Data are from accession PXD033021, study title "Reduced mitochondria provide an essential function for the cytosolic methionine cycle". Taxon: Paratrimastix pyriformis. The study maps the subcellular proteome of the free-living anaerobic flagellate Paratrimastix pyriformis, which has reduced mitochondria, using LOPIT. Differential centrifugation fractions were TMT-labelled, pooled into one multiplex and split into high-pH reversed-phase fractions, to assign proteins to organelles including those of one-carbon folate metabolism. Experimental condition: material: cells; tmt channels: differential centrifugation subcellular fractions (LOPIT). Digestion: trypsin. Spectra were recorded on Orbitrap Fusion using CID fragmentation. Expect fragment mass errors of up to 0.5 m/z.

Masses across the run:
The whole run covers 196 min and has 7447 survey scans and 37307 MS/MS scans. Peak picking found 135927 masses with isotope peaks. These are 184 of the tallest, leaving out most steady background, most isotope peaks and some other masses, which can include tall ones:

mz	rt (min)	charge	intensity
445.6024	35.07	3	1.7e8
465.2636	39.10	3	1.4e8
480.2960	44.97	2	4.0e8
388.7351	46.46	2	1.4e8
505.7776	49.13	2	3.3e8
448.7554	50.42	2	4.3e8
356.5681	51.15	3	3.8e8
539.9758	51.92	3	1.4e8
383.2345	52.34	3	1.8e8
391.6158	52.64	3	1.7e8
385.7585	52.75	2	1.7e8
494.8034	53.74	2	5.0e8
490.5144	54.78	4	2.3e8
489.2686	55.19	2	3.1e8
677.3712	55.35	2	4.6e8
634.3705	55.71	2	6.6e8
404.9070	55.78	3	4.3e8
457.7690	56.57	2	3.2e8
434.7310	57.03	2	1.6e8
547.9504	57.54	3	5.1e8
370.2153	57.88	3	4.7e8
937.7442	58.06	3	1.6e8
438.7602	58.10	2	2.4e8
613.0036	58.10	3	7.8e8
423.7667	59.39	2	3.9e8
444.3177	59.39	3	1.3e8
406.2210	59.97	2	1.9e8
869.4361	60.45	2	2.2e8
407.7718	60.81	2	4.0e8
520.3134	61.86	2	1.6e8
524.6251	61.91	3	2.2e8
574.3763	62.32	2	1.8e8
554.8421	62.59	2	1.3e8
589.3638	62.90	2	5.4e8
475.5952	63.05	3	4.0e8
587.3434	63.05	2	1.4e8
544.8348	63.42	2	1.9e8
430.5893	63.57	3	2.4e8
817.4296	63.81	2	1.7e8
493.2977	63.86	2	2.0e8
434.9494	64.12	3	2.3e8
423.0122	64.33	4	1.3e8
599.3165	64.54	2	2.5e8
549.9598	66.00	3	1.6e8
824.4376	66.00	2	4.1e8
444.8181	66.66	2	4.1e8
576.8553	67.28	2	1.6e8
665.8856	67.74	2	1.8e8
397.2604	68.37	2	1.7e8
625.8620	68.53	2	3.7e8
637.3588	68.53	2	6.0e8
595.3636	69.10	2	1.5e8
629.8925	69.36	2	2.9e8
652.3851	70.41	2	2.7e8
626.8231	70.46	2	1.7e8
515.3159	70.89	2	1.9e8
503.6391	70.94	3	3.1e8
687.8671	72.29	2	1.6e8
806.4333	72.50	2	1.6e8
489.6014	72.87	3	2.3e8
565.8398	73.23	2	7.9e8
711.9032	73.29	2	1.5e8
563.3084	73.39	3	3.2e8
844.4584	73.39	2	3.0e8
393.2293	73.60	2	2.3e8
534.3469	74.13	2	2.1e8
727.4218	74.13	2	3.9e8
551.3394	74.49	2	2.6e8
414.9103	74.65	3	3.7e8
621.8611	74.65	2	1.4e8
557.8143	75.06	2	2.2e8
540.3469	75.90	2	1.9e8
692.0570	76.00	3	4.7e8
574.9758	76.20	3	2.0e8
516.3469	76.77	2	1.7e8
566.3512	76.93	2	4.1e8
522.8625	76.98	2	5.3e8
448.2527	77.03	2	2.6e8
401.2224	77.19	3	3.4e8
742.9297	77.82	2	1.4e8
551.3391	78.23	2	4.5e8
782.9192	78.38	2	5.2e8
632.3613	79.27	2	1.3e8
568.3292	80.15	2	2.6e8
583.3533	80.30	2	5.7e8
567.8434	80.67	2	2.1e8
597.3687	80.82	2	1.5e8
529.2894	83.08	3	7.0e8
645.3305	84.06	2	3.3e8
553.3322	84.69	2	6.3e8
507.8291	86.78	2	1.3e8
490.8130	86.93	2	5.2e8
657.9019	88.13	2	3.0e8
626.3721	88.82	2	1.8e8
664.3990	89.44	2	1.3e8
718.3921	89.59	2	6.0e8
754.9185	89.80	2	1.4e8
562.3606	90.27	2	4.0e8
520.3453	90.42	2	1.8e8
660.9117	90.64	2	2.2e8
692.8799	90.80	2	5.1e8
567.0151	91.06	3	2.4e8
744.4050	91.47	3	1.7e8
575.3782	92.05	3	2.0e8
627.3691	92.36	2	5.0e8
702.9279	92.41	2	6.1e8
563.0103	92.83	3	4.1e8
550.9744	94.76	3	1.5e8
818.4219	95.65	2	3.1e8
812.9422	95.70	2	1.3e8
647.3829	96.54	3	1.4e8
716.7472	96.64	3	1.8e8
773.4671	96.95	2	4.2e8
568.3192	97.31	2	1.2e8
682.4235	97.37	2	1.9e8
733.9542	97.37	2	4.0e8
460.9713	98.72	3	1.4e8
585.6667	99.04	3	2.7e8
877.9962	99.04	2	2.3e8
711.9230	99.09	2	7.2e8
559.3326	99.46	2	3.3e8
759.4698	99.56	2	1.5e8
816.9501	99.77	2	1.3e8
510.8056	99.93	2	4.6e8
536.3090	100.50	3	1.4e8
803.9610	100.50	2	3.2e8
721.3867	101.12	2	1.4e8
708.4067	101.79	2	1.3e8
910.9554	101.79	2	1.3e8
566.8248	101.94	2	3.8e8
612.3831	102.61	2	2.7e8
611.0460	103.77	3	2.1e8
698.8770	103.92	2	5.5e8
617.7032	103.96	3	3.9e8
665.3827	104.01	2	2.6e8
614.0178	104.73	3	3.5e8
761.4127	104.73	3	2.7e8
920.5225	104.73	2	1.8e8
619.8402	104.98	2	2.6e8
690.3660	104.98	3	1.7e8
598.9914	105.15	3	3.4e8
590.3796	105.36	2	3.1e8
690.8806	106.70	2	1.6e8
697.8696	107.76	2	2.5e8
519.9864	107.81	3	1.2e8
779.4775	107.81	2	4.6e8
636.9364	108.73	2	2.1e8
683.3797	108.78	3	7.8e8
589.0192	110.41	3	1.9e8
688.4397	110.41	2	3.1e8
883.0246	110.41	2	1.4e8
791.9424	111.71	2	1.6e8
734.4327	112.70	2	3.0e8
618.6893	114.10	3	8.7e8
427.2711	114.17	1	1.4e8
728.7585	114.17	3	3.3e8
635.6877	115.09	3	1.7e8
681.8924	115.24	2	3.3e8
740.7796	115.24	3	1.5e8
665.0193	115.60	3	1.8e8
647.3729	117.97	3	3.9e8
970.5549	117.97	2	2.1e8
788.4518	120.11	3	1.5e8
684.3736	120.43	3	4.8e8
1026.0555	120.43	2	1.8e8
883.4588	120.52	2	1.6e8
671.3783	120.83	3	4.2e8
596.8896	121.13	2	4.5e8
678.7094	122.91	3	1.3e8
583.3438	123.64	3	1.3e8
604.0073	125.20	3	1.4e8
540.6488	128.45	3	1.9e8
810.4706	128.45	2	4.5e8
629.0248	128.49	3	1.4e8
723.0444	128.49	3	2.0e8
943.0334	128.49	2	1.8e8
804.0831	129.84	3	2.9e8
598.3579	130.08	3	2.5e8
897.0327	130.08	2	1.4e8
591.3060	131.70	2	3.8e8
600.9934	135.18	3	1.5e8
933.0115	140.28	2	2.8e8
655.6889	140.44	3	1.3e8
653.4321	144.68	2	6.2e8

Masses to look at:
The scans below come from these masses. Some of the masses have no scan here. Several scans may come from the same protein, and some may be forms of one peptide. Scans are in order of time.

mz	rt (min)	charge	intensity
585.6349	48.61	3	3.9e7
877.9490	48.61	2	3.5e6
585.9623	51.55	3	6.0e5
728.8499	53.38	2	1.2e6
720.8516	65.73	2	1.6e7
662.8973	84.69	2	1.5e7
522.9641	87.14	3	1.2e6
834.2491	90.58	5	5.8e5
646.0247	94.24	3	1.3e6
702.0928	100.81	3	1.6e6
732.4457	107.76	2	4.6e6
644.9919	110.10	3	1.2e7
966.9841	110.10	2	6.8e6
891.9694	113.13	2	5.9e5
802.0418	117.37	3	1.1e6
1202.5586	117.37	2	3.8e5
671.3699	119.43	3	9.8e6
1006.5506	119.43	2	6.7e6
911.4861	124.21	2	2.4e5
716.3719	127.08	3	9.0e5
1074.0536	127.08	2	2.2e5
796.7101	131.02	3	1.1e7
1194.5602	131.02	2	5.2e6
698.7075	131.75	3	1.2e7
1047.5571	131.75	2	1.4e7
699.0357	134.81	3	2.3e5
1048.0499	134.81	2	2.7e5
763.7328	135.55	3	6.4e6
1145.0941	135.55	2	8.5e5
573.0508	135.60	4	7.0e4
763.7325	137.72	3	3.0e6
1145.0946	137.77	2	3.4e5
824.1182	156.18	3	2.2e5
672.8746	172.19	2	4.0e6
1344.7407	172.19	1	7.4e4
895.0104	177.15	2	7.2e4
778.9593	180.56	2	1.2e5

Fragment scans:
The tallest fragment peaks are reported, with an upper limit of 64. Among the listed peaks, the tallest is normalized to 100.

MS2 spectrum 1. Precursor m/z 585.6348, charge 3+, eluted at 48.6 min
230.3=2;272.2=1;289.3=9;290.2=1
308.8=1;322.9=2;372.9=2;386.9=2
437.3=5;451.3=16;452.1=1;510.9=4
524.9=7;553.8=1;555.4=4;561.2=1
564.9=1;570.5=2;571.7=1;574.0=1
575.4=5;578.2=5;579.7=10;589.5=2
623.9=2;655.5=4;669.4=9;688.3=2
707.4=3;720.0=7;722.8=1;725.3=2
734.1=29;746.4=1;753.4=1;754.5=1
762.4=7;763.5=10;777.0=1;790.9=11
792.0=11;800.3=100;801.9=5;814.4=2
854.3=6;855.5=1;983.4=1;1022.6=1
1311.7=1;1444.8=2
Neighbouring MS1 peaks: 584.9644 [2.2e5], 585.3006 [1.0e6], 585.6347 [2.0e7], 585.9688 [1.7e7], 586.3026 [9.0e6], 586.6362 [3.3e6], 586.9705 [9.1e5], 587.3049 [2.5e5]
Suggested sequence: [TMT6plex]-GK[TMT6plex]QEFEC[Carbamidomethyl]EGGR [near certain, 99%]
Protein: E3 ubiquitin-protein ligase HERC2 (PAPYR_6903, A0ABQ8UH86)
Peak identities: 289.3 (y3), 386.9 (b3 2+), 451.3 (b4 2+), 524.9 (b5 2+), 578.2 (y5), 579.7 (precursor-H2O 3+), 589.5 (b6 2+), 669.4 (b7 2+), 707.4 (y6), 734.1 (b8 2+), 762.4 (b9 2+), 790.9 (b10 2+), 854.3 (y7), 855.5 (y7 M+1), 983.4 (y8)

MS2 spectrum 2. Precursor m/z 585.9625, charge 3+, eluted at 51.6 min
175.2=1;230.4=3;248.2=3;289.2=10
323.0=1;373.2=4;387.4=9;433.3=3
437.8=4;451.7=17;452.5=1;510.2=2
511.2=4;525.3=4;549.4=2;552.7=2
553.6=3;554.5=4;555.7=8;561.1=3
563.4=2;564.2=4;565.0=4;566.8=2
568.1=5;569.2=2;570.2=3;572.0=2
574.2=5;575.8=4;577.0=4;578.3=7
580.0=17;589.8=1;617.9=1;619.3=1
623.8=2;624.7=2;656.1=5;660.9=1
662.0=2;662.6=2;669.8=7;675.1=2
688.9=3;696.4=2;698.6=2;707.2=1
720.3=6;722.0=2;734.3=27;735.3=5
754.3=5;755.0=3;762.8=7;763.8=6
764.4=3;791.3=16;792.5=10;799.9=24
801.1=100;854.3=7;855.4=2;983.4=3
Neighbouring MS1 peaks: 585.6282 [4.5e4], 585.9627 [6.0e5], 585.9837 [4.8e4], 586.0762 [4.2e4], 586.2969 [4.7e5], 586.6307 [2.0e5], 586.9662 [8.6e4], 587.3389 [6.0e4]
Against scan 1, the neutral mass is about 0.98 Da heavier. Shared peaks include scan 1's b4 2+, b5 2+, b8 2+, b10 2+, y3, y5, y7 and y8.
Suggested sequence: [TMT6plex]-GK[TMT6plex]Q[Deamidated]EFEC[Carbamidomethyl]EGGR [near certain, 98%]
Protein: E3 ubiquitin-protein ligase HERC2 (PAPYR_6903, A0ABQ8UH86)
Peak identities: 289.2 (y3), 387.4 (b3 2+), 451.7 (b4 2+), 525.3 (b5 2+), 578.3 (y5), 580.0 (precursor-H2O 3+), 734.3 (b8 2+), 791.3 (b10 2+), 854.3 (y7), 855.4 (y7 M+1), 983.4 (y8)

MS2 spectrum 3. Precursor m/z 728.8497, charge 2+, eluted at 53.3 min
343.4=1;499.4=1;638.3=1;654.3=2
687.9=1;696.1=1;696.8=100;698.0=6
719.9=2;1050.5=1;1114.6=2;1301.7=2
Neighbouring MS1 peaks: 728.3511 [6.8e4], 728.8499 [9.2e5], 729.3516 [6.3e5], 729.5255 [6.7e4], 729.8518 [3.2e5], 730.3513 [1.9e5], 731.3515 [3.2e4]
Suggested sequence: [TMT6plex]-LGVC[Carbamidomethyl]QSC[Carbamidomethyl]M[Oxidation]TR [toss-up, 60%]
Protein: E3 ubiquitin-protein ligase HERC2 (PAPYR_6903, A0ABQ8UH86), if the peptide is right
Peak identities: 343.4 (b1), 499.4 (b3), 719.9 (precursor-H2O 2+), 1114.6 (y9)

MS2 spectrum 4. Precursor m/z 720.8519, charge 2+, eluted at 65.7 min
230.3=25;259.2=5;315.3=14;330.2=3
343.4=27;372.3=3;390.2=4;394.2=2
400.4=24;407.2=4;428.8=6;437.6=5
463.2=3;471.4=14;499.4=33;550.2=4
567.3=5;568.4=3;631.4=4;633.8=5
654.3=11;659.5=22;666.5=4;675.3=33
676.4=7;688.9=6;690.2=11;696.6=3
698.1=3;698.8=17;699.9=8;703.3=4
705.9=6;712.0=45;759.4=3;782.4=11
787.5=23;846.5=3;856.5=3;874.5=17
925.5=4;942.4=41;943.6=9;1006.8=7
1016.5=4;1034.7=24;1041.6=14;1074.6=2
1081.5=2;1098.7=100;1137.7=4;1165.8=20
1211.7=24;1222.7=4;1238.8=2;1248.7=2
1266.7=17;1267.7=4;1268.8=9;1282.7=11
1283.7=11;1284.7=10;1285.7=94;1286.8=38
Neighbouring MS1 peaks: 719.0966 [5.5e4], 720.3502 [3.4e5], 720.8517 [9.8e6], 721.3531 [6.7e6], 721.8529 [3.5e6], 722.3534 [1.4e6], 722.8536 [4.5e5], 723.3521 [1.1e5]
Suggested sequence: [TMT6plex]-LGVC[Carbamidomethyl]QSC[Carbamidomethyl]MTR [near certain, 99%]
Protein: E3 ubiquitin-protein ligase HERC2 (PAPYR_6903, A0ABQ8UH86)
Peak identities: 259.2 (y2-NH3), 315.3 (a1), 343.4 (b1), 372.3 (a2), 390.2 (y3-NH3), 400.4 (b2), 407.2 (y3), 471.4 (a3), 499.4 (b3), 567.3 (y4), 631.4 (a4), 654.3 (y5), 659.5 (b4), 712.0 (precursor-H2O 2+), 759.4 (a5), 782.4 (y6), 787.5 (b5), 846.5 (a6), 856.5 (b6-H2O), 874.5 (b6), 925.5 (y7-NH3), 942.4 (y7), 943.6 (y7 M+1), 1016.5 (b7-H2O), 1034.7 (b7), 1041.6 (y8), 1081.5 (y9-NH3), 1098.7 (y9), 1137.7 (a8), 1165.8 (b8), 1238.8 (a9), 1248.7 (b9-H2O), 1266.7 (b9), 1267.7 (b9 M+1)

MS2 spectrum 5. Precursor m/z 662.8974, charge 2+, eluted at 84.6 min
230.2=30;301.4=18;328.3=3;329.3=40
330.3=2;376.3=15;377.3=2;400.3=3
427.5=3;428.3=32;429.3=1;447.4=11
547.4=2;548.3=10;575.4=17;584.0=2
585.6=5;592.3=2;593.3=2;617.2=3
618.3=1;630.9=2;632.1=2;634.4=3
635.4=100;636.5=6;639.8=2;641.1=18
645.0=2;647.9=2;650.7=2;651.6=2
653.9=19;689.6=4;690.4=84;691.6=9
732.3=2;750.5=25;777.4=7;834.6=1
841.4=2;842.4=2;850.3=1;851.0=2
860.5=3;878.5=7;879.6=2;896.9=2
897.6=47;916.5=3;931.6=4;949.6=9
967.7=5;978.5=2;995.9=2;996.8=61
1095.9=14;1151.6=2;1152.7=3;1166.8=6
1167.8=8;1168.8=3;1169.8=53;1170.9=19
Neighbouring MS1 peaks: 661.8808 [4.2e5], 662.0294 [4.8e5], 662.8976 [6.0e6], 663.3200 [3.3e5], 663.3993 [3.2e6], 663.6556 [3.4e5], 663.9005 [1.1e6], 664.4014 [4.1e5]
Suggested sequence: [TMT6plex]-VVFDSTAK[TMT6plex] [near certain, 99%]
Protein: E3 ubiquitin-protein ligase HERC2 (PAPYR_6903, A0ABQ8UH86)
Peak identities: 301.4 (a1), 329.3 (b1), 376.3 (y1), 377.3 (y1 M+1), 400.3 (a2), 428.3 (b2), 447.4 (y2), 547.4 (a3), 548.3 (y3), 575.4 (b3), 635.4 (y4), 636.5 (y4 M+1), 653.9 (precursor-H2O 2+), 690.4 (b4), 750.5 (y5), 777.4 (b5), 860.5 (b6-H2O), 878.5 (b6), 897.6 (y6), 931.6 (b7-H2O), 949.6 (b7), 996.8 (y7)

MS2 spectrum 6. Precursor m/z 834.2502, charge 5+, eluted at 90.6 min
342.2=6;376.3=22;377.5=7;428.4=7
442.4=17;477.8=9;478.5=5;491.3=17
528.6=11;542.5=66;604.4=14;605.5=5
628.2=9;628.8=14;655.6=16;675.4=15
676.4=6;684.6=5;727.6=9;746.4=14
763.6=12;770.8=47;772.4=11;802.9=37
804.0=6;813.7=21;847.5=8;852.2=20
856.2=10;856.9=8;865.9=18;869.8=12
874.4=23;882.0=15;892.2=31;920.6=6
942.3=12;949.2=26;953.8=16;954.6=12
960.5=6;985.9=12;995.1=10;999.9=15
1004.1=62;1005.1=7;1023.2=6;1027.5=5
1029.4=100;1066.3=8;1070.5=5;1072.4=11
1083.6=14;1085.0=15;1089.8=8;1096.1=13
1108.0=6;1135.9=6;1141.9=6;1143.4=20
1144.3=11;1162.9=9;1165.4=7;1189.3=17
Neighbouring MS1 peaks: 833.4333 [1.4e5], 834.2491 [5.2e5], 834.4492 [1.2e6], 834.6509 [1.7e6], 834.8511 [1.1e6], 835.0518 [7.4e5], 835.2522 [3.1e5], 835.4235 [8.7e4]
Suggested sequence: [TMT6plex]-RAPEAEAEPESEK[TMT6plex]PAEEEAPK[TMT6plex]DELTAAIDK[TMT6plex] [near certain, 99%]
Protein: E3 ubiquitin-protein ligase HERC2 (PAPYR_6903, A0ABQ8UH86)
Peak identities: 342.2 (b4 2+), 376.3 (y1), 442.4 (b6 2+), 477.8 (b7 2+), 491.3 (y2), 542.5 (b8 2+), 604.4 (y3), 605.5 (y3 M+1), 655.6 (b10 2+), 675.4 (y4), 676.4 (y4 M+1), 746.4 (y5), 763.6 (b12 2+), 770.8 (b17 3+), 813.7 (b18 3+), 847.5 (y6), 869.8 (b20 3+), 942.3 (b13 2+), 953.8 (y20 3+), 960.5 (y7), 1083.6 (b8), 1089.8 (y8), 1143.4 (y17 2+)

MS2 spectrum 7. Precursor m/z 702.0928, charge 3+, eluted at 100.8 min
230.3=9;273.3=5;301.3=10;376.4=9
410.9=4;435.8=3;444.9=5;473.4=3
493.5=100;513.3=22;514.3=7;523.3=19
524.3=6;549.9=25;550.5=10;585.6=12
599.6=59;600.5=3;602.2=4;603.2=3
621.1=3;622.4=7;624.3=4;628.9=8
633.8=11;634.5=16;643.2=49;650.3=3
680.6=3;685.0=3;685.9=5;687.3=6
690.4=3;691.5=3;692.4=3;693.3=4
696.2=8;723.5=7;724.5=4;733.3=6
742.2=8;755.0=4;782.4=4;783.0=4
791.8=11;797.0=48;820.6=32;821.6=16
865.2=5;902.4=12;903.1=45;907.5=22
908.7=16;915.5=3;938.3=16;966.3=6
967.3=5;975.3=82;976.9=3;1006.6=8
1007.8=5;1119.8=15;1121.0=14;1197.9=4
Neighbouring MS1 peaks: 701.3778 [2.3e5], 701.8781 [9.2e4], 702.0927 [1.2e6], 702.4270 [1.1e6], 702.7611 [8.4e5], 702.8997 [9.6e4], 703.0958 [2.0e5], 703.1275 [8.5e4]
Suggested sequence: [TMT6plex]-APDK[TMT6plex]DIVSPTVFK[TMT6plex] [near certain, 99%]
Protein: E3 ubiquitin-protein ligase HERC2 (PAPYR_6903, A0ABQ8UH86)
Peak identities: 273.3 (a1), 301.3 (b1), 376.4 (y1), 410.9 (y5 2+), 493.5 (b5 2+), 513.3 (b3), 514.3 (b3 M+1), 523.3 (y2), 524.3 (y2 M+1), 549.9 (b6 2+), 599.6 (b7 2+), 622.4 (y3), 643.2 (b8 2+), 691.5 (b9 2+), 696.2 (precursor-H2O 3+), 723.5 (y4), 724.5 (y4 M+1), 742.2 (b10 2+), 791.8 (b11 2+), 797.0 (y10 2+), 820.6 (y5), 821.6 (y5 M+1), 865.2 (b12 2+), 902.4 (y12 2+), 907.5 (y6), 1006.6 (y7), 1007.8 (y7 M+1), 1119.8 (y8), 1197.9 (b7)

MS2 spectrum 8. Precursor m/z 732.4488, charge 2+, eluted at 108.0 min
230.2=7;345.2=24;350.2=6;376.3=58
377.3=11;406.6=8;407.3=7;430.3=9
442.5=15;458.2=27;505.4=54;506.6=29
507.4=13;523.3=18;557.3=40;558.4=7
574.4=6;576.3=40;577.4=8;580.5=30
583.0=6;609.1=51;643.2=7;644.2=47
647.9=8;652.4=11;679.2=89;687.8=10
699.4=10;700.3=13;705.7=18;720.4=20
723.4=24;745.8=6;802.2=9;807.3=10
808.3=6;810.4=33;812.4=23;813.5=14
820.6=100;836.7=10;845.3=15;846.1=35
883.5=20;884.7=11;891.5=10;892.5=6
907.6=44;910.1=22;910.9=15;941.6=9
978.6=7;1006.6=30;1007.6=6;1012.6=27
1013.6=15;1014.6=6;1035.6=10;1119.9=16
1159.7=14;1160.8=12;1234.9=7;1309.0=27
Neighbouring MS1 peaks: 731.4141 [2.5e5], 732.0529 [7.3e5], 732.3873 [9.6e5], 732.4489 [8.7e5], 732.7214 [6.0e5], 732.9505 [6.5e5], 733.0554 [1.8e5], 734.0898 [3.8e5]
Against scan 7, the neutral mass is about 640.37 Da lighter. The peaks in common include scan 7's y1, y2, y5, y6 and y7. Shifted by that mass: that scan's b7 to 557.3 (b3 here).
Suggested sequence: [TMT6plex]-DIVSPTVFK[TMT6plex] [near certain, 99%]
Protein: E3 ubiquitin-protein ligase HERC2 (PAPYR_6903, A0ABQ8UH86)
Peak identities: 345.2 (b1), 376.3 (y1), 377.3 (y1 M+1), 430.3 (a2), 458.2 (b2), 505.4 (y2-H2O), 523.3 (y2), 557.3 (b3), 558.4 (b3 M+1), 644.2 (b4), 820.6 (y5), 907.6 (y6), 941.6 (b7), 1006.6 (y7), 1007.6 (y7 M+1)

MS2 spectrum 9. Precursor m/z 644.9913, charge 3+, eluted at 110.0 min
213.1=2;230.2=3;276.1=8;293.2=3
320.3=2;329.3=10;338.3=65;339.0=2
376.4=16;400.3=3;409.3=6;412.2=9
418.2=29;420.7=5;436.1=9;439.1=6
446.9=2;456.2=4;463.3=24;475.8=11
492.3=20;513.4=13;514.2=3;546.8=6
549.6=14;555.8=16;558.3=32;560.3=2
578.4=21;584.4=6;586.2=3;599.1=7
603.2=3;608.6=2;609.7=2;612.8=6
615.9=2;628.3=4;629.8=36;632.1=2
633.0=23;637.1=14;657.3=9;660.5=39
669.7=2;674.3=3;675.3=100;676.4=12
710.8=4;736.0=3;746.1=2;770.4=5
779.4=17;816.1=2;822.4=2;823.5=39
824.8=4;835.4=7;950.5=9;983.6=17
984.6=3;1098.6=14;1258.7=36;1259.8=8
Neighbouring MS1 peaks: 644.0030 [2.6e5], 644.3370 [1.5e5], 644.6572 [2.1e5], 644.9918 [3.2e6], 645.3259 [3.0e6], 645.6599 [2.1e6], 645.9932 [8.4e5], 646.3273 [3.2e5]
Suggested sequence: [TMT6plex]-VALFYC[Carbamidomethyl]DC[Carbamidomethyl]PDSK[TMT6plex] [near certain, 99%]
Protein: E3 ubiquitin-protein ligase HERC2 (PAPYR_6903, A0ABQ8UH86)
Peak identities: 329.3 (b1), 338.3 (y4 2+), 376.4 (y1), 400.3 (b2), 418.2 (y5 2+), 463.3 (y2), 475.8 (y6 2+), 492.3 (b6 2+), 513.4 (b3), 514.2 (b3 M+1), 546.8 (y7-H2O 2+), 549.6 (b7 2+), 555.8 (y7 2+), 560.3 (y3-H2O), 578.4 (y3), 628.3 (y8-H2O 2+), 629.8 (b8 2+), 637.1 (y8 2+), 657.3 (y4-H2O), 660.5 (b4), 675.3 (y4), 676.4 (y4 M+1), 710.8 (y9 2+), 736.0 (b10 2+), 770.4 (b11-H2O 2+), 779.4 (b11 2+), 823.5 (b5), 835.4 (y5), 950.5 (y6), 983.6 (b6), 984.6 (b6 M+1), 1098.6 (b7), 1258.7 (b8), 1259.8 (b8 M+1)

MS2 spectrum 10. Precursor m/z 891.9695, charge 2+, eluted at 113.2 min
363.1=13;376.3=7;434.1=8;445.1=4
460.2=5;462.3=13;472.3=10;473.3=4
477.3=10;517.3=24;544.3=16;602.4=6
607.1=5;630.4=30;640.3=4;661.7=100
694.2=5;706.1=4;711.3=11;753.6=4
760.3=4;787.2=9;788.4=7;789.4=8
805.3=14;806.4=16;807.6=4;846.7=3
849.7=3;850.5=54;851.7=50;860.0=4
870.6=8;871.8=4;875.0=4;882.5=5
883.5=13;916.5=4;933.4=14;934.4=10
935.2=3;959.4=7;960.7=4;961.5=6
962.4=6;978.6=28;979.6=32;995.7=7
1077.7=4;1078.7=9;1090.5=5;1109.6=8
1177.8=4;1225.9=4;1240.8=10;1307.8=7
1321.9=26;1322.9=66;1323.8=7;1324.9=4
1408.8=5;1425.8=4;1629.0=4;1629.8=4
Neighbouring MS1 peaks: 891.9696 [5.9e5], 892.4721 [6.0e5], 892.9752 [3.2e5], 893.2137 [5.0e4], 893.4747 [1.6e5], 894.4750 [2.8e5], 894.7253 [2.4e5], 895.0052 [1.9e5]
Suggested sequence: SC[Carbamidomethyl]DVPFVQPLYTK[TMT6plex] [near certain, 99%]
Protein: E3 ubiquitin-protein ligase HERC2 (PAPYR_6903, A0ABQ8UH86)
Peak identities: 363.1 (b3), 376.3 (y1), 462.3 (b4), 477.3 (y2), 640.3 (y3), 661.7 (y9 2+), 706.1 (b6), 711.3 (y10 2+), 753.6 (y4), 787.2 (b7-H2O), 805.3 (b7), 850.5 (y5), 916.5 (b8-NH3), 933.4 (b8), 934.4 (b8 M+1), 961.5 (y6-NH3), 978.6 (y6), 1077.7 (y7), 1321.9 (y9)

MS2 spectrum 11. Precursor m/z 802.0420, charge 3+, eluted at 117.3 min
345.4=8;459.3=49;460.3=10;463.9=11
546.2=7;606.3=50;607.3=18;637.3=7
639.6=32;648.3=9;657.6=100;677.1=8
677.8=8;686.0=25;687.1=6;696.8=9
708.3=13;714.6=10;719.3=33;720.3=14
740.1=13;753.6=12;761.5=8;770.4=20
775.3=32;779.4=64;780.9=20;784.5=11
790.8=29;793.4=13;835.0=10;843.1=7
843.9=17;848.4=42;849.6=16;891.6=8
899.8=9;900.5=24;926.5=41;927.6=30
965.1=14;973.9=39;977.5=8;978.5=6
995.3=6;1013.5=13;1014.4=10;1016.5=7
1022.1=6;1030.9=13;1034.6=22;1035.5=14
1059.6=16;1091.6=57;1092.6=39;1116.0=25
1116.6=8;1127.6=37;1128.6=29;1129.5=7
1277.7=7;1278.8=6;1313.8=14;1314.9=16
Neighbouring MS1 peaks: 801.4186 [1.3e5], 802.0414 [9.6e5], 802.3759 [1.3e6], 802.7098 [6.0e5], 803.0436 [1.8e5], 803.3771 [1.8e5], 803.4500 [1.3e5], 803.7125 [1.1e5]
Suggested sequence: [TMT6plex]-YEDAAFSNWGGEEIM[Oxidation]GGGIR [near certain, 99%]
Protein: E3 ubiquitin-protein ligase HERC2 (PAPYR_6903, A0ABQ8UH86)
Peak identities: 345.4 (y3), 459.3 (y5), 460.3 (y5 M+1), 463.9 (b6 2+), 546.2 (y11 2+), 606.3 (y6), 607.3 (y6 M+1), 637.3 (b3), 639.6 (y12 2+), 686.0 (b10 2+), 696.8 (y13 2+), 708.3 (b4), 714.6 (b11 2+), 719.3 (y7), 720.3 (y7 M+1), 740.1 (y14 2+), 761.5 (b5-H2O), 779.4 (b5), 848.4 (y8), 849.6 (y8 M+1), 899.8 (b14 2+), 926.5 (b6), 927.6 (b6 M+1), 973.9 (b15 2+), 977.5 (y9), 978.5 (y9 M+1), 1013.5 (b7), 1014.4 (b7 M+1), 1016.5 (y10-H2O), 1030.9 (b17 2+), 1034.6 (y10), 1035.5 (y10 M+1), 1091.6 (y11), 1092.6 (y11 M+1), 1116.0 (b19 2+), 1127.6 (b8), 1128.6 (b8 M+1), 1277.7 (y12), 1278.8 (y12 M+1)

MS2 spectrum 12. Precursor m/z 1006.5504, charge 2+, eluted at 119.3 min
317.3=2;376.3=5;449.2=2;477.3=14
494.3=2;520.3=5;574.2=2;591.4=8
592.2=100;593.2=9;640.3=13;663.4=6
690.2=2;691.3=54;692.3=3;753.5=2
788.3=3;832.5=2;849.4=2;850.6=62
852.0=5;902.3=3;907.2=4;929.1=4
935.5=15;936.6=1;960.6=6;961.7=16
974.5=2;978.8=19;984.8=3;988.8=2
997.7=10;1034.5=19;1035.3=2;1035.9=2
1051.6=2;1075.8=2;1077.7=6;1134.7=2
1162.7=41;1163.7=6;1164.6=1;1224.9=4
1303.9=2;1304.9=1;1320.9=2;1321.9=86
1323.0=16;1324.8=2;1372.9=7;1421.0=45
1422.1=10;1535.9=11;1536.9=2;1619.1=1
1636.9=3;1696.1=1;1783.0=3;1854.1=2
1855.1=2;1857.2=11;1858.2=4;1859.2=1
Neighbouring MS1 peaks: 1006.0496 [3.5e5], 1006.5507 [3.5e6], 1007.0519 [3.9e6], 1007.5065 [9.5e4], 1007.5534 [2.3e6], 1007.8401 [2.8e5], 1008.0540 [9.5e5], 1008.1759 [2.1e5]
Compared with scan 10, this peptide measures about 229.16 Da heavier. Recurring here: scan 10's y1, y3, y4, y5, y6, y7 and y9. Moved by the same mass: that scan's b3 to 592.2, b4 to 691.3, b6 to 935.5, b7 to 1034.5, b8 to 1162.7.
Suggested sequence: [TMT6plex]-SC[Carbamidomethyl]DVPFVQPLYTK[TMT6plex] [near certain, 99%]
Protein: E3 ubiquitin-protein ligase HERC2 (PAPYR_6903, A0ABQ8UH86)
Peak identities: 376.3 (y1), 477.3 (y2 or b2), 592.2 (b3), 593.2 (b3 M+1), 640.3 (y3), 663.4 (a4), 691.3 (b4), 692.3 (b4 M+1), 753.5 (y4), 788.3 (b5), 850.6 (y5), 935.5 (b6), 936.6 (b6 M+1), 960.6 (y6-H2O), 961.7 (y6-NH3), 978.8 (y6), 997.7 (precursor-H2O 2+), 1034.5 (b7), 1077.7 (y7), 1162.7 (b8), 1163.7 (b8 M+1), 1224.9 (y8), 1321.9 (y9), 1323.0 (y9 M+1), 1372.9 (b10), 1421.0 (y10), 1422.1 (y10 M+1), 1535.9 (y11 or b11), 1636.9 (b12)

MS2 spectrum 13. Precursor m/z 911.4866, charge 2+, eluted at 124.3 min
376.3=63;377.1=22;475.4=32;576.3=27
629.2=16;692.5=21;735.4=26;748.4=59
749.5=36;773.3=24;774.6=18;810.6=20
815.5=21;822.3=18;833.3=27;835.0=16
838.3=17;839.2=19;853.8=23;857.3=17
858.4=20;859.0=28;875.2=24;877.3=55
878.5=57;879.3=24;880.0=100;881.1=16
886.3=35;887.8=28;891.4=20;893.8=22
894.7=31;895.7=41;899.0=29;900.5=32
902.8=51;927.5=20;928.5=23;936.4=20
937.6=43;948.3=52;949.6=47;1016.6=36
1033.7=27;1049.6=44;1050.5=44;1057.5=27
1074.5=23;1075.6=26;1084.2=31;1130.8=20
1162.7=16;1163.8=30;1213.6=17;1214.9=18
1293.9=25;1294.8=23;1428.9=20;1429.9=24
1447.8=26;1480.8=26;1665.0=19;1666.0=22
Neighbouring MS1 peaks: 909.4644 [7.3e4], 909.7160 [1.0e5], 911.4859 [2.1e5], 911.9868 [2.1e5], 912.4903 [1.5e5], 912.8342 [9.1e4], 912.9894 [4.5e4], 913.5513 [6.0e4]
Suggested sequence: TGWMLALTAEGDTVK[TMT6plex] [near certain, 99%]
Protein: E3 ubiquitin-protein ligase HERC2 (PAPYR_6903, A0ABQ8UH86)
Peak identities: 376.3 (y1), 475.4 (y2), 576.3 (y3), 748.4 (y5), 749.5 (y5 M+1), 773.3 (b7), 877.3 (y6), 902.8 (precursor-H2O 2+), 927.5 (b9-H2O), 948.3 (y7), 1049.6 (y8), 1074.5 (b10), 1162.7 (y9)

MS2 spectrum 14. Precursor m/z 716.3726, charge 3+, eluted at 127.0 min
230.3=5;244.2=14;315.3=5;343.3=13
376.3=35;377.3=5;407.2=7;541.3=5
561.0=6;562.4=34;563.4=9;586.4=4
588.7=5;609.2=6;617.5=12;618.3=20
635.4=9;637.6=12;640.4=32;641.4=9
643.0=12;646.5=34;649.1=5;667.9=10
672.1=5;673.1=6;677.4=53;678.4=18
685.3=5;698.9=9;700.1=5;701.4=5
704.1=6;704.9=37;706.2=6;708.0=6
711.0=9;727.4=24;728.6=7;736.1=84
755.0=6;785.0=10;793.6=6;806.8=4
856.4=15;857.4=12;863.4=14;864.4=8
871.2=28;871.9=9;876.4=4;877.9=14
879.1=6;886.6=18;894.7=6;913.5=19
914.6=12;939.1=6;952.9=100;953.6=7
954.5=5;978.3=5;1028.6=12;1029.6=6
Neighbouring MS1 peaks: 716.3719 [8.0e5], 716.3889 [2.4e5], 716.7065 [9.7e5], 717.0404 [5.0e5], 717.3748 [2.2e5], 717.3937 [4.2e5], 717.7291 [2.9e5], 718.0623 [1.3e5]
Suggested sequence: [TMT6plex]-LPTVSEGPC[Carbamidomethyl]NWDWK[TMT6plex] [near certain, 99%]
Protein: E3 ubiquitin-protein ligase HERC2 (PAPYR_6903, A0ABQ8UH86)
Peak identities: 315.3 (a1), 343.3 (b1), 376.3 (y1), 377.3 (y1 M+1), 541.3 (b3), 562.4 (y2), 563.4 (y2 M+1), 618.3 (y7 2+), 640.4 (b4), 641.4 (b4 M+1), 643.0 (b10 2+), 646.5 (y8 2+), 677.4 (y3), 678.4 (y3 M+1), 711.0 (y9 2+), 727.4 (b5), 728.6 (b5 M+1), 736.1 (b11 2+), 793.6 (b12 2+), 856.4 (b6), 863.4 (y4), 864.4 (y4 M+1), 886.6 (b13 2+), 913.5 (b7), 914.6 (b7 M+1)

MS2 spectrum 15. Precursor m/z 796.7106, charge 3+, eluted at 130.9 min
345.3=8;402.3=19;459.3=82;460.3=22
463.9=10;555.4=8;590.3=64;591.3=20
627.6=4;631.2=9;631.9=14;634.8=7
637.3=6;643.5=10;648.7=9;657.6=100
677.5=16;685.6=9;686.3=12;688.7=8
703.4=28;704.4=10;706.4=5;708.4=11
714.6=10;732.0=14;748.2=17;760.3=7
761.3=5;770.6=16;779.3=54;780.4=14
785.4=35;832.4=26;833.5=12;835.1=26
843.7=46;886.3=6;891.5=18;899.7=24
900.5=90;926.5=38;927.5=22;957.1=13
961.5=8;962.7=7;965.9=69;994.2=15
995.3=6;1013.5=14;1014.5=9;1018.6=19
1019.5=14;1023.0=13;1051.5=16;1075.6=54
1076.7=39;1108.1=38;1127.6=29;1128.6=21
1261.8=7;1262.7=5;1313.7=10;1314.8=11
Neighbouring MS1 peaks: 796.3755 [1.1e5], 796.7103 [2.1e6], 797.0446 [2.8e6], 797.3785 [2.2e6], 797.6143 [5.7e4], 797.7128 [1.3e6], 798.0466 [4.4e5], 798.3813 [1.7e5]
Compared with scan 11, this peptide measures about 15.99 Da lighter. Shared peaks include that scan's b4, b6, b6 2+, b7, b8, b11 2+, y3 and y5. Shifted by that mass, divided by the ion's charge: that scan's b15 2+ to 965.9, y6 to 590.3, y7 to 703.4, y8 to 832.4, y9 to 961.5.
Suggested sequence: [TMT6plex]-YEDAAFSNWGGEEIMGGGIR [near certain, 99%]
Protein: E3 ubiquitin-protein ligase HERC2 (PAPYR_6903, A0ABQ8UH86)
Peak identities: 345.3 (y3), 402.3 (y4), 459.3 (y5), 460.3 (y5 M+1), 463.9 (b6 2+), 590.3 (y6), 591.3 (y6 M+1), 637.3 (b3), 686.3 (b10 2+ or y7-NH3), 688.7 (y13 2+), 703.4 (y7), 704.4 (y7 M+1), 708.4 (b4), 714.6 (b11 2+), 732.0 (y14 2+), 779.3 (b12 2+ or b5), 832.4 (y8), 833.5 (y8 M+1), 843.7 (b13 2+), 926.5 (b6), 927.5 (b6 M+1), 961.5 (y9), 965.9 (b15 2+), 994.2 (b16 2+), 1013.5 (b7), 1014.5 (b7 M+1), 1018.6 (y10), 1019.5 (y10 M+1), 1075.6 (y11), 1076.7 (y11 M+1), 1127.6 (b8), 1128.6 (b8 M+1), 1261.8 (y12), 1262.7 (y12 M+1), 1313.7 (b9)

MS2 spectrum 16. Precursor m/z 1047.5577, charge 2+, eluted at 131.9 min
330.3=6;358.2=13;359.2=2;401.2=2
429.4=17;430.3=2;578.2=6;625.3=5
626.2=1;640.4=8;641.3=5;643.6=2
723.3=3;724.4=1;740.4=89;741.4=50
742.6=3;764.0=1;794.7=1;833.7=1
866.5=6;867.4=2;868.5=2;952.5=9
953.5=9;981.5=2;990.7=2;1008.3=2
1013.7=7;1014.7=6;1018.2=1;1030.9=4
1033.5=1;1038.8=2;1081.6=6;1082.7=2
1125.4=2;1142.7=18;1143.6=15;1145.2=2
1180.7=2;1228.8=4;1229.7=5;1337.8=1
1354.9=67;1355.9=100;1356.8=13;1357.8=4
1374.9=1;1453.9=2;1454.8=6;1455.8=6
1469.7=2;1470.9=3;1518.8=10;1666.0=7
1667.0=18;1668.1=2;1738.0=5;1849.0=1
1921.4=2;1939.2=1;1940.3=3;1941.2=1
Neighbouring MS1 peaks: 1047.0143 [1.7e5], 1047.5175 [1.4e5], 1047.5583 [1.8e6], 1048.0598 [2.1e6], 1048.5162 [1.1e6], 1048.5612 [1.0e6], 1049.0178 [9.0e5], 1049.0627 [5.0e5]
Suggested sequence: [TMT6plex]-QAPVDPDEFPEPAALLR [near certain, 99%]
Protein: E3 ubiquitin-protein ligase HERC2 (PAPYR_6903, A0ABQ8UH86)
Peak identities: 330.3 (a1), 358.2 (b1), 359.2 (b1 M+1), 429.4 (b2), 430.3 (b2 M+1), 625.3 (b4), 626.2 (b4 M+1), 640.4 (y6), 723.3 (b5-NH3), 724.4 (b5-NH3 M+1), 740.4 (b5), 741.4 (b5 M+1), 866.5 (y8), 867.4 (y8 M+1), 952.5 (b7), 1013.7 (y9), 1038.8 (precursor-H2O 2+), 1081.6 (b8), 1082.7 (b8 M+1), 1142.7 (y10), 1143.6 (y10 M+1), 1228.8 (b9), 1354.9 (y12), 1454.8 (b11), 1455.8 (b11 M+1), 1666.0 (y15)

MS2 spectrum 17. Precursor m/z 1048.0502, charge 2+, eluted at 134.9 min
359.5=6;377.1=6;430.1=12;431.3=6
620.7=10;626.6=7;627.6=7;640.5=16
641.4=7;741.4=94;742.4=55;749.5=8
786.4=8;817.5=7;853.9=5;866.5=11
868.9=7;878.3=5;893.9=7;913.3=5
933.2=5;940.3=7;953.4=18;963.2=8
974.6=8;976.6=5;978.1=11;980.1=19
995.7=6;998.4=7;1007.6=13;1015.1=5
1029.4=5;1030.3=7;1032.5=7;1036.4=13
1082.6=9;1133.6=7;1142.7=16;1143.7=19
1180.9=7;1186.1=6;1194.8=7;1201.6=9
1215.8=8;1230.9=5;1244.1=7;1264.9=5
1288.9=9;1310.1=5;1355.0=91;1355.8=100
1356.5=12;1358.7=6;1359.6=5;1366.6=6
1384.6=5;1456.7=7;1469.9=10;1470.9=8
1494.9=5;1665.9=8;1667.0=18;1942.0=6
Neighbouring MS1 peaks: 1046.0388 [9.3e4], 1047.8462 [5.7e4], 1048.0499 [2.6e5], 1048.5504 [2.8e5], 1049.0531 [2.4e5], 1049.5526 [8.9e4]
Relative to scan 16, this peptide measures about 0.98 Da heavier. The peaks in common include scan 16's y6, y8, y10, y12 and y15.
Suggested sequence: [TMT6plex]-Q[Deamidated]APVDPDEFPEPAALLR [near certain, 99%]
Protein: E3 ubiquitin-protein ligase HERC2 (PAPYR_6903, A0ABQ8UH86)
Peak identities: 430.1 (b2), 626.6 (b4), 640.5 (y6), 641.4 (y6 M+1), 741.4 (b5), 742.4 (b5 M+1), 866.5 (y8), 868.9 (y16 2+), 953.4 (b7), 995.7 (y9-H2O), 1082.6 (b8), 1142.7 (y10), 1201.6 (a9), 1355.0 (y12), 1469.9 (y13), 1470.9 (y13 M+1), 1665.9 (y15), 1667.0 (a14)

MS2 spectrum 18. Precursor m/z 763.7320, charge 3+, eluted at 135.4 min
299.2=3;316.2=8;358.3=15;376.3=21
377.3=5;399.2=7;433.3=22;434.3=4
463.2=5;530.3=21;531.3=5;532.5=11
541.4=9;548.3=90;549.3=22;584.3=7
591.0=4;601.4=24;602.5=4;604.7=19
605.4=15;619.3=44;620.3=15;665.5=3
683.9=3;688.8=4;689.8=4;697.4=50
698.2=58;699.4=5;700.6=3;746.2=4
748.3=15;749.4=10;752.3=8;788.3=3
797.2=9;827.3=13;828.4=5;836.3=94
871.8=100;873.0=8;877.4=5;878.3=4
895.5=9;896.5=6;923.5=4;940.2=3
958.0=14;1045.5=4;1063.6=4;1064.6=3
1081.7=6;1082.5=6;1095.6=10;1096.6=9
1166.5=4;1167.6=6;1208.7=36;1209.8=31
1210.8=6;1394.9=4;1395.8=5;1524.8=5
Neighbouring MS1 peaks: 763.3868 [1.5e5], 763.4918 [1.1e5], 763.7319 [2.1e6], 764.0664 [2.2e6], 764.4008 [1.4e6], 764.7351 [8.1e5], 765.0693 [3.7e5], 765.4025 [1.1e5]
Suggested sequence: [TMT6plex]-QPELPEGDIWEFAN[Deamidated]GK[TMT6plex] [very likely, 95%]
Protein: E3 ubiquitin-protein ligase HERC2 (PAPYR_6903, A0ABQ8UH86)
Peak identities: 358.3 (b1), 376.3 (y1), 377.3 (y1 M+1), 433.3 (y2), 434.3 (y2 M+1), 530.3 (y3-H2O), 541.4 (y7 2+), 548.3 (y3), 549.3 (y3 M+1), 584.3 (b3), 601.4 (y4-H2O), 602.5 (y4-H2O M+1), 604.7 (b9 2+), 619.3 (y4), 620.3 (y4 M+1), 683.9 (y10 2+), 688.8 (b10-H2O 2+), 697.4 (b4), 698.2 (b10 2+), 748.3 (y11 2+), 797.2 (y12 2+), 836.3 (b12 2+), 871.8 (b13 2+), 877.4 (y6-H2O), 895.5 (y6), 896.5 (y6 M+1), 923.5 (b6), 1063.6 (y7-H2O), 1081.7 (y7), 1095.6 (b8), 1208.7 (b9), 1209.8 (b9 M+1)

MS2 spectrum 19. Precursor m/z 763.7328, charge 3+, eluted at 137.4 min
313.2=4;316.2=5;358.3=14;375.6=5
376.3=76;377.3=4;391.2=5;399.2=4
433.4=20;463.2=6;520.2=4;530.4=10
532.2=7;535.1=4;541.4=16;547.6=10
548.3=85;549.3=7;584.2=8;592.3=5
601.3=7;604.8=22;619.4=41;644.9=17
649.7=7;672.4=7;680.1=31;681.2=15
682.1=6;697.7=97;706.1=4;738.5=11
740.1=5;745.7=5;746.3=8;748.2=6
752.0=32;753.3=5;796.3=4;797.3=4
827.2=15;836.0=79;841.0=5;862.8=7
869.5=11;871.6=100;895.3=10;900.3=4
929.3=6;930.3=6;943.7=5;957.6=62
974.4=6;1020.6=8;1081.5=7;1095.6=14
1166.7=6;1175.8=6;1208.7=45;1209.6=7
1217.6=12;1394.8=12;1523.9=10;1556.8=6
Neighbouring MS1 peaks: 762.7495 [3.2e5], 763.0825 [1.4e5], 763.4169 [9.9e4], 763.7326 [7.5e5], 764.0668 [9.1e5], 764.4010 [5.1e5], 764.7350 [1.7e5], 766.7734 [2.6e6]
Same precursor as scan 18, but 2 min later. The peaks in common include that scan's b13 2+, y1, y2, y3, y4, y6, y7 and y7 2+.
Suggested sequence: [TMT6plex]-QPELPEGDIWEFAN[Deamidated]GK[TMT6plex] [very likely, 95%]
Protein: E3 ubiquitin-protein ligase HERC2 (PAPYR_6903, A0ABQ8UH86)
Peak identities: 358.3 (b1), 376.3 (y1), 377.3 (y1 M+1), 433.4 (y2), 530.4 (y3-H2O), 541.4 (y7 2+), 548.3 (y3), 549.3 (y3 M+1), 584.2 (b3), 604.8 (b9 2+), 619.4 (y4), 697.7 (b10 2+), 827.2 (b12-H2O 2+), 836.0 (b12 2+), 871.6 (b13 2+), 895.3 (y6), 957.6 (b15 2+), 1081.5 (y7), 1095.6 (b8), 1208.7 (b9), 1209.6 (b9 M+1), 1394.8 (b10), 1523.9 (b11)

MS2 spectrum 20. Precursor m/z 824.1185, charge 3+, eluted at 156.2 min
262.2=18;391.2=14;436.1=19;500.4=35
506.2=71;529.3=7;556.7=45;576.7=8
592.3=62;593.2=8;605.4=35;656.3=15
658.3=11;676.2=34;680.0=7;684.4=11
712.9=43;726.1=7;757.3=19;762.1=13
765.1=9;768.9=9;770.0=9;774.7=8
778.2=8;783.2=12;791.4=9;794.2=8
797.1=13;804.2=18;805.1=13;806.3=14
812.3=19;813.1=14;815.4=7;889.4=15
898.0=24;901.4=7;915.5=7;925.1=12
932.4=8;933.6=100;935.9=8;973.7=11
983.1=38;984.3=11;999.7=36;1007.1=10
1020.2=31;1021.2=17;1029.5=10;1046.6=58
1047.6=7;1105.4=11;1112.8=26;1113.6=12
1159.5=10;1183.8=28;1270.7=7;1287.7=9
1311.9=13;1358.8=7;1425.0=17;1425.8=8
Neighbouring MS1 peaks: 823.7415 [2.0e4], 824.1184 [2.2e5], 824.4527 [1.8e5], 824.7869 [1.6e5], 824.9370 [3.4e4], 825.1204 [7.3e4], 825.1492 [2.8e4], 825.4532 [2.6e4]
Suggested sequence: [TMT6plex]-SLVEVLELAQLNQQAVDESR [near certain, 99%]
Protein: E3 ubiquitin-protein ligase HERC2 (PAPYR_6903, A0ABQ8UH86)
Peak identities: 262.2 (y2), 391.2 (y3), 500.4 (b7 2+), 506.2 (y4), 529.3 (b3), 605.4 (y5), 656.3 (b10 2+), 658.3 (y6-H2O or b4), 676.2 (y6), 680.0 (y12 2+), 712.9 (b11 2+), 770.0 (b12 2+), 898.0 (b14 2+ or y16-H2O 2+), 915.5 (y8-NH3), 932.4 (y8), 933.6 (b15 2+), 983.1 (b16 2+), 999.7 (b7), 1029.5 (y9-NH3), 1046.6 (y9), 1047.6 (y9 M+1), 1105.4 (b18 2+), 1112.8 (b8), 1113.6 (b8 M+1), 1159.5 (y10), 1183.8 (b9), 1270.7 (y11-NH3), 1287.7 (y11), 1311.9 (b10), 1358.8 (y12), 1425.0 (b11), 1425.8 (b11 M+1)

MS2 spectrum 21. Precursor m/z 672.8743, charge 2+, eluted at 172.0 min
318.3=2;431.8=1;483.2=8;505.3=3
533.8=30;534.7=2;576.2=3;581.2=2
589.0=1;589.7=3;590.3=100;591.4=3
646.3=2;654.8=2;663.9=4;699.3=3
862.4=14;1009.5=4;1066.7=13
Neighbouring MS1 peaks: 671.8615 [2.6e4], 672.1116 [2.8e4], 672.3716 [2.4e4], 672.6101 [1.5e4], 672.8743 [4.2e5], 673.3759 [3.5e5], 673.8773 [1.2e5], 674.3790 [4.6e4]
Suggested sequence: [TMT6plex]-GTPTLYFGIF [very likely, 90%]
Protein: E3 ubiquitin-protein ligase HERC2 (PAPYR_6903, A0ABQ8UH86)
Peak identities: 483.2 (y4), 646.3 (y5), 663.9 (precursor-H2O 2+), 699.3 (b5), 862.4 (b6), 1009.5 (b7), 1066.7 (b8)

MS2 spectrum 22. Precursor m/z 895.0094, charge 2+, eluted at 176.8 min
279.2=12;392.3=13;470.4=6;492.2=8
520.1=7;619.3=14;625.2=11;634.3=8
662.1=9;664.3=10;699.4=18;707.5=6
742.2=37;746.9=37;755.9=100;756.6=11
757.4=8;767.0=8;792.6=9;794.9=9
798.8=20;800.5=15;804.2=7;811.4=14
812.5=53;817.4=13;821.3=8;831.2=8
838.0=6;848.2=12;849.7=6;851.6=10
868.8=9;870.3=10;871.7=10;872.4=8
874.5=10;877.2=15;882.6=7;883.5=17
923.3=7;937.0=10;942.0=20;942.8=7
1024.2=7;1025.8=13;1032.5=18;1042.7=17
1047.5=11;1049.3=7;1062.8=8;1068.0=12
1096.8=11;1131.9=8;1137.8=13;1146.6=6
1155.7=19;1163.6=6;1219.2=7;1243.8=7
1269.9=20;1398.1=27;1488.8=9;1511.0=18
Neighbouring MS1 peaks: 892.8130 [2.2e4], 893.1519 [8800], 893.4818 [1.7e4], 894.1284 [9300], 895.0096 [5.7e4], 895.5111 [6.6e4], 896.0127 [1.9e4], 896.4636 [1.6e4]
Suggested sequence: [TMT6plex]-ALGTAVQATLNQLLM[Oxidation] [near certain, 99%]
Protein: E3 ubiquitin-protein ligase HERC2 (PAPYR_6903, A0ABQ8UH86)
Peak identities: 279.2 (y2), 392.3 (y3), 520.1 (y4), 634.3 (y5), 742.2 (b6), 1025.8 (b9-NH3), 1042.7 (b9), 1047.5 (y9), 1137.8 (b10-H2O), 1146.6 (y10), 1155.7 (b10), 1269.9 (b11), 1398.1 (b12), 1488.8 (y14), 1511.0 (b13)

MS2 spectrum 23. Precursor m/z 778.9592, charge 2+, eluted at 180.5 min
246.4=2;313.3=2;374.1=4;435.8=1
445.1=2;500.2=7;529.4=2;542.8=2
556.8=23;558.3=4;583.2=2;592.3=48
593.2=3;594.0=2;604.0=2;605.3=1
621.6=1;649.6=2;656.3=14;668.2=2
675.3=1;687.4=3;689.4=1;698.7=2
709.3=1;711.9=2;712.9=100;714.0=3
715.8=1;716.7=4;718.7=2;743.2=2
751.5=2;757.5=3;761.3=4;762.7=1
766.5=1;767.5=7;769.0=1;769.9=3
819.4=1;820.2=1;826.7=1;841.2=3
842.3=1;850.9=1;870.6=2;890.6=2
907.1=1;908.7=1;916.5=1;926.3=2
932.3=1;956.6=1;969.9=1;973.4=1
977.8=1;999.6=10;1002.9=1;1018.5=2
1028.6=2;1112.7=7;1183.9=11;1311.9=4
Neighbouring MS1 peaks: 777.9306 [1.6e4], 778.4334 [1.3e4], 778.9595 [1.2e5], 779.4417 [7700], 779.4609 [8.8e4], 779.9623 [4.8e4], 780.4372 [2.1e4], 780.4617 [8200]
Compared with scan 20, the neutral mass is about 913.43 Da lighter. Shared peaks include scan 20's b3, b7, b8, b9 and b10. Shifted by that mass: scan 20's y11 to 374.1 (y3 here), y12 to 445.1 (y4 here).
Suggested sequence: [TMT6plex]-SLVEVLELAQLN [very likely, 90%]
Protein: E3 ubiquitin-protein ligase HERC2 (PAPYR_6903, A0ABQ8UH86)
Peak identities: 374.1 (y3), 445.1 (y4), 529.4 (b3), 558.3 (y5), 687.4 (y6), 757.5 (b5), 769.9 (precursor-H2O 2+), 870.6 (b6), 999.6 (b7), 1112.7 (b8), 1183.9 (b9), 1311.9 (b10)

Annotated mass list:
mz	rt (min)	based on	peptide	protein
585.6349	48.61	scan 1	[TMT6plex]-GK[TMT6plex]QEFEC[Carbamidomethyl]EGGR	E3 ubiquitin-protein ligase HERC2 (A0ABQ8UH86)
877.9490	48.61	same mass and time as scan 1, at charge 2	[TMT6plex]-GK[TMT6plex]QEFEC[Carbamidomethyl]EGGR	E3 ubiquitin-protein ligase HERC2 (A0ABQ8UH86)
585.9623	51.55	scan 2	[TMT6plex]-GK[TMT6plex]Q[Deamidated]EFEC[Carbamidomethyl]EGGR	E3 ubiquitin-protein ligase HERC2 (A0ABQ8UH86)
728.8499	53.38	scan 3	[TMT6plex]-LGVC[Carbamidomethyl]QSC[Carbamidomethyl]M[Oxidation]TR (uncertain)	E3 ubiquitin-protein ligase HERC2 (A0ABQ8UH86), if the peptide is right
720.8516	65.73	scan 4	[TMT6plex]-LGVC[Carbamidomethyl]QSC[Carbamidomethyl]MTR	E3 ubiquitin-protein ligase HERC2 (A0ABQ8UH86)
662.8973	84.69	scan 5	[TMT6plex]-VVFDSTAK[TMT6plex]	E3 ubiquitin-protein ligase HERC2 (A0ABQ8UH86)
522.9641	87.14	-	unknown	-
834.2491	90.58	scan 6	[TMT6plex]-RAPEAEAEPESEK[TMT6plex]PAEEEAPK[TMT6plex]DELTAAIDK[TMT6plex]	E3 ubiquitin-protein ligase HERC2 (A0ABQ8UH86)
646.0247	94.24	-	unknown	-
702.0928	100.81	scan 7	[TMT6plex]-APDK[TMT6plex]DIVSPTVFK[TMT6plex]	E3 ubiquitin-protein ligase HERC2 (A0ABQ8UH86)
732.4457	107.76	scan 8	[TMT6plex]-DIVSPTVFK[TMT6plex]	E3 ubiquitin-protein ligase HERC2 (A0ABQ8UH86)
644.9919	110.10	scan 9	[TMT6plex]-VALFYC[Carbamidomethyl]DC[Carbamidomethyl]PDSK[TMT6plex]	E3 ubiquitin-protein ligase HERC2 (A0ABQ8UH86)
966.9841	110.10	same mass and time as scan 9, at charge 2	[TMT6plex]-VALFYC[Carbamidomethyl]DC[Carbamidomethyl]PDSK[TMT6plex]	E3 ubiquitin-protein ligase HERC2 (A0ABQ8UH86)
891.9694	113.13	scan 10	SC[Carbamidomethyl]DVPFVQPLYTK[TMT6plex]	E3 ubiquitin-protein ligase HERC2 (A0ABQ8UH86)
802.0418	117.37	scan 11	[TMT6plex]-YEDAAFSNWGGEEIM[Oxidation]GGGIR	E3 ubiquitin-protein ligase HERC2 (A0ABQ8UH86)
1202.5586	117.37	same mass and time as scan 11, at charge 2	[TMT6plex]-YEDAAFSNWGGEEIM[Oxidation]GGGIR	E3 ubiquitin-protein ligase HERC2 (A0ABQ8UH86)
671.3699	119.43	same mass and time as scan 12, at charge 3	[TMT6plex]-SC[Carbamidomethyl]DVPFVQPLYTK[TMT6plex]	E3 ubiquitin-protein ligase HERC2 (A0ABQ8UH86)
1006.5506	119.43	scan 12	[TMT6plex]-SC[Carbamidomethyl]DVPFVQPLYTK[TMT6plex]	E3 ubiquitin-protein ligase HERC2 (A0ABQ8UH86)
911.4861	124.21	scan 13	TGWMLALTAEGDTVK[TMT6plex]	E3 ubiquitin-protein ligase HERC2 (A0ABQ8UH86)
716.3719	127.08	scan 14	[TMT6plex]-LPTVSEGPC[Carbamidomethyl]NWDWK[TMT6plex]	E3 ubiquitin-protein ligase HERC2 (A0ABQ8UH86)
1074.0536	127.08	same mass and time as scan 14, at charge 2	[TMT6plex]-LPTVSEGPC[Carbamidomethyl]NWDWK[TMT6plex]	E3 ubiquitin-protein ligase HERC2 (A0ABQ8UH86)
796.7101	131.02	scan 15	[TMT6plex]-YEDAAFSNWGGEEIMGGGIR	E3 ubiquitin-protein ligase HERC2 (A0ABQ8UH86)
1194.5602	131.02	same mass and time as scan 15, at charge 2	[TMT6plex]-YEDAAFSNWGGEEIMGGGIR	E3 ubiquitin-protein ligase HERC2 (A0ABQ8UH86)
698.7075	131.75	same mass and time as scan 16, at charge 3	[TMT6plex]-QAPVDPDEFPEPAALLR	E3 ubiquitin-protein ligase HERC2 (A0ABQ8UH86)
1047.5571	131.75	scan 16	[TMT6plex]-QAPVDPDEFPEPAALLR	E3 ubiquitin-protein ligase HERC2 (A0ABQ8UH86)
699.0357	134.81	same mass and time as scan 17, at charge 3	[TMT6plex]-Q[Deamidated]APVDPDEFPEPAALLR	E3 ubiquitin-protein ligase HERC2 (A0ABQ8UH86)
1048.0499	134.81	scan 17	[TMT6plex]-Q[Deamidated]APVDPDEFPEPAALLR	E3 ubiquitin-protein ligase HERC2 (A0ABQ8UH86)
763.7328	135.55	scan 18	[TMT6plex]-QPELPEGDIWEFAN[Deamidated]GK[TMT6plex]	E3 ubiquitin-protein ligase HERC2 (A0ABQ8UH86)
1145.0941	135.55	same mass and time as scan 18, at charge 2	[TMT6plex]-QPELPEGDIWEFAN[Deamidated]GK[TMT6plex]	E3 ubiquitin-protein ligase HERC2 (A0ABQ8UH86)
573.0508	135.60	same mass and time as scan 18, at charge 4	[TMT6plex]-QPELPEGDIWEFAN[Deamidated]GK[TMT6plex]	E3 ubiquitin-protein ligase HERC2 (A0ABQ8UH86)
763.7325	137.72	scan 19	[TMT6plex]-QPELPEGDIWEFAN[Deamidated]GK[TMT6plex]	E3 ubiquitin-protein ligase HERC2 (A0ABQ8UH86)
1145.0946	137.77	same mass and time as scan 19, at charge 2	[TMT6plex]-QPELPEGDIWEFAN[Deamidated]GK[TMT6plex]	E3 ubiquitin-protein ligase HERC2 (A0ABQ8UH86)
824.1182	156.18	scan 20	[TMT6plex]-SLVEVLELAQLNQQAVDESR	E3 ubiquitin-protein ligase HERC2 (A0ABQ8UH86)
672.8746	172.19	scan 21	[TMT6plex]-GTPTLYFGIF	E3 ubiquitin-protein ligase HERC2 (A0ABQ8UH86)
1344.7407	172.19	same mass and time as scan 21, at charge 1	[TMT6plex]-GTPTLYFGIF	E3 ubiquitin-protein ligase HERC2 (A0ABQ8UH86)
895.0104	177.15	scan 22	[TMT6plex]-ALGTAVQATLNQLLM[Oxidation]	E3 ubiquitin-protein ligase HERC2 (A0ABQ8UH86)
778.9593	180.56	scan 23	[TMT6plex]-SLVEVLELAQLN	E3 ubiquitin-protein ligase HERC2 (A0ABQ8UH86)

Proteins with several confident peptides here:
- Scans 1, 2, 4, 5, 6, 7, 8, 9, 10, 11, 12, 13, 14, 15, 16, 17, 18, 19, 20, 21, 22 and 23: 17 peptides of E3 ubiquitin-protein ligase HERC2 (PAPYR_6903, A0ABQ8UH86). These scans cover residues 1579-1593, 1716-1723, 1740-1776, 1799-1828, 1969-1988, 2007-2019, 2044-2053, 2088-2101, 2107-2135, 2279-2293, 2451-2460, 2472-2483 and 2547-2557 of its 4214 residues. Scan 3 may belong here too.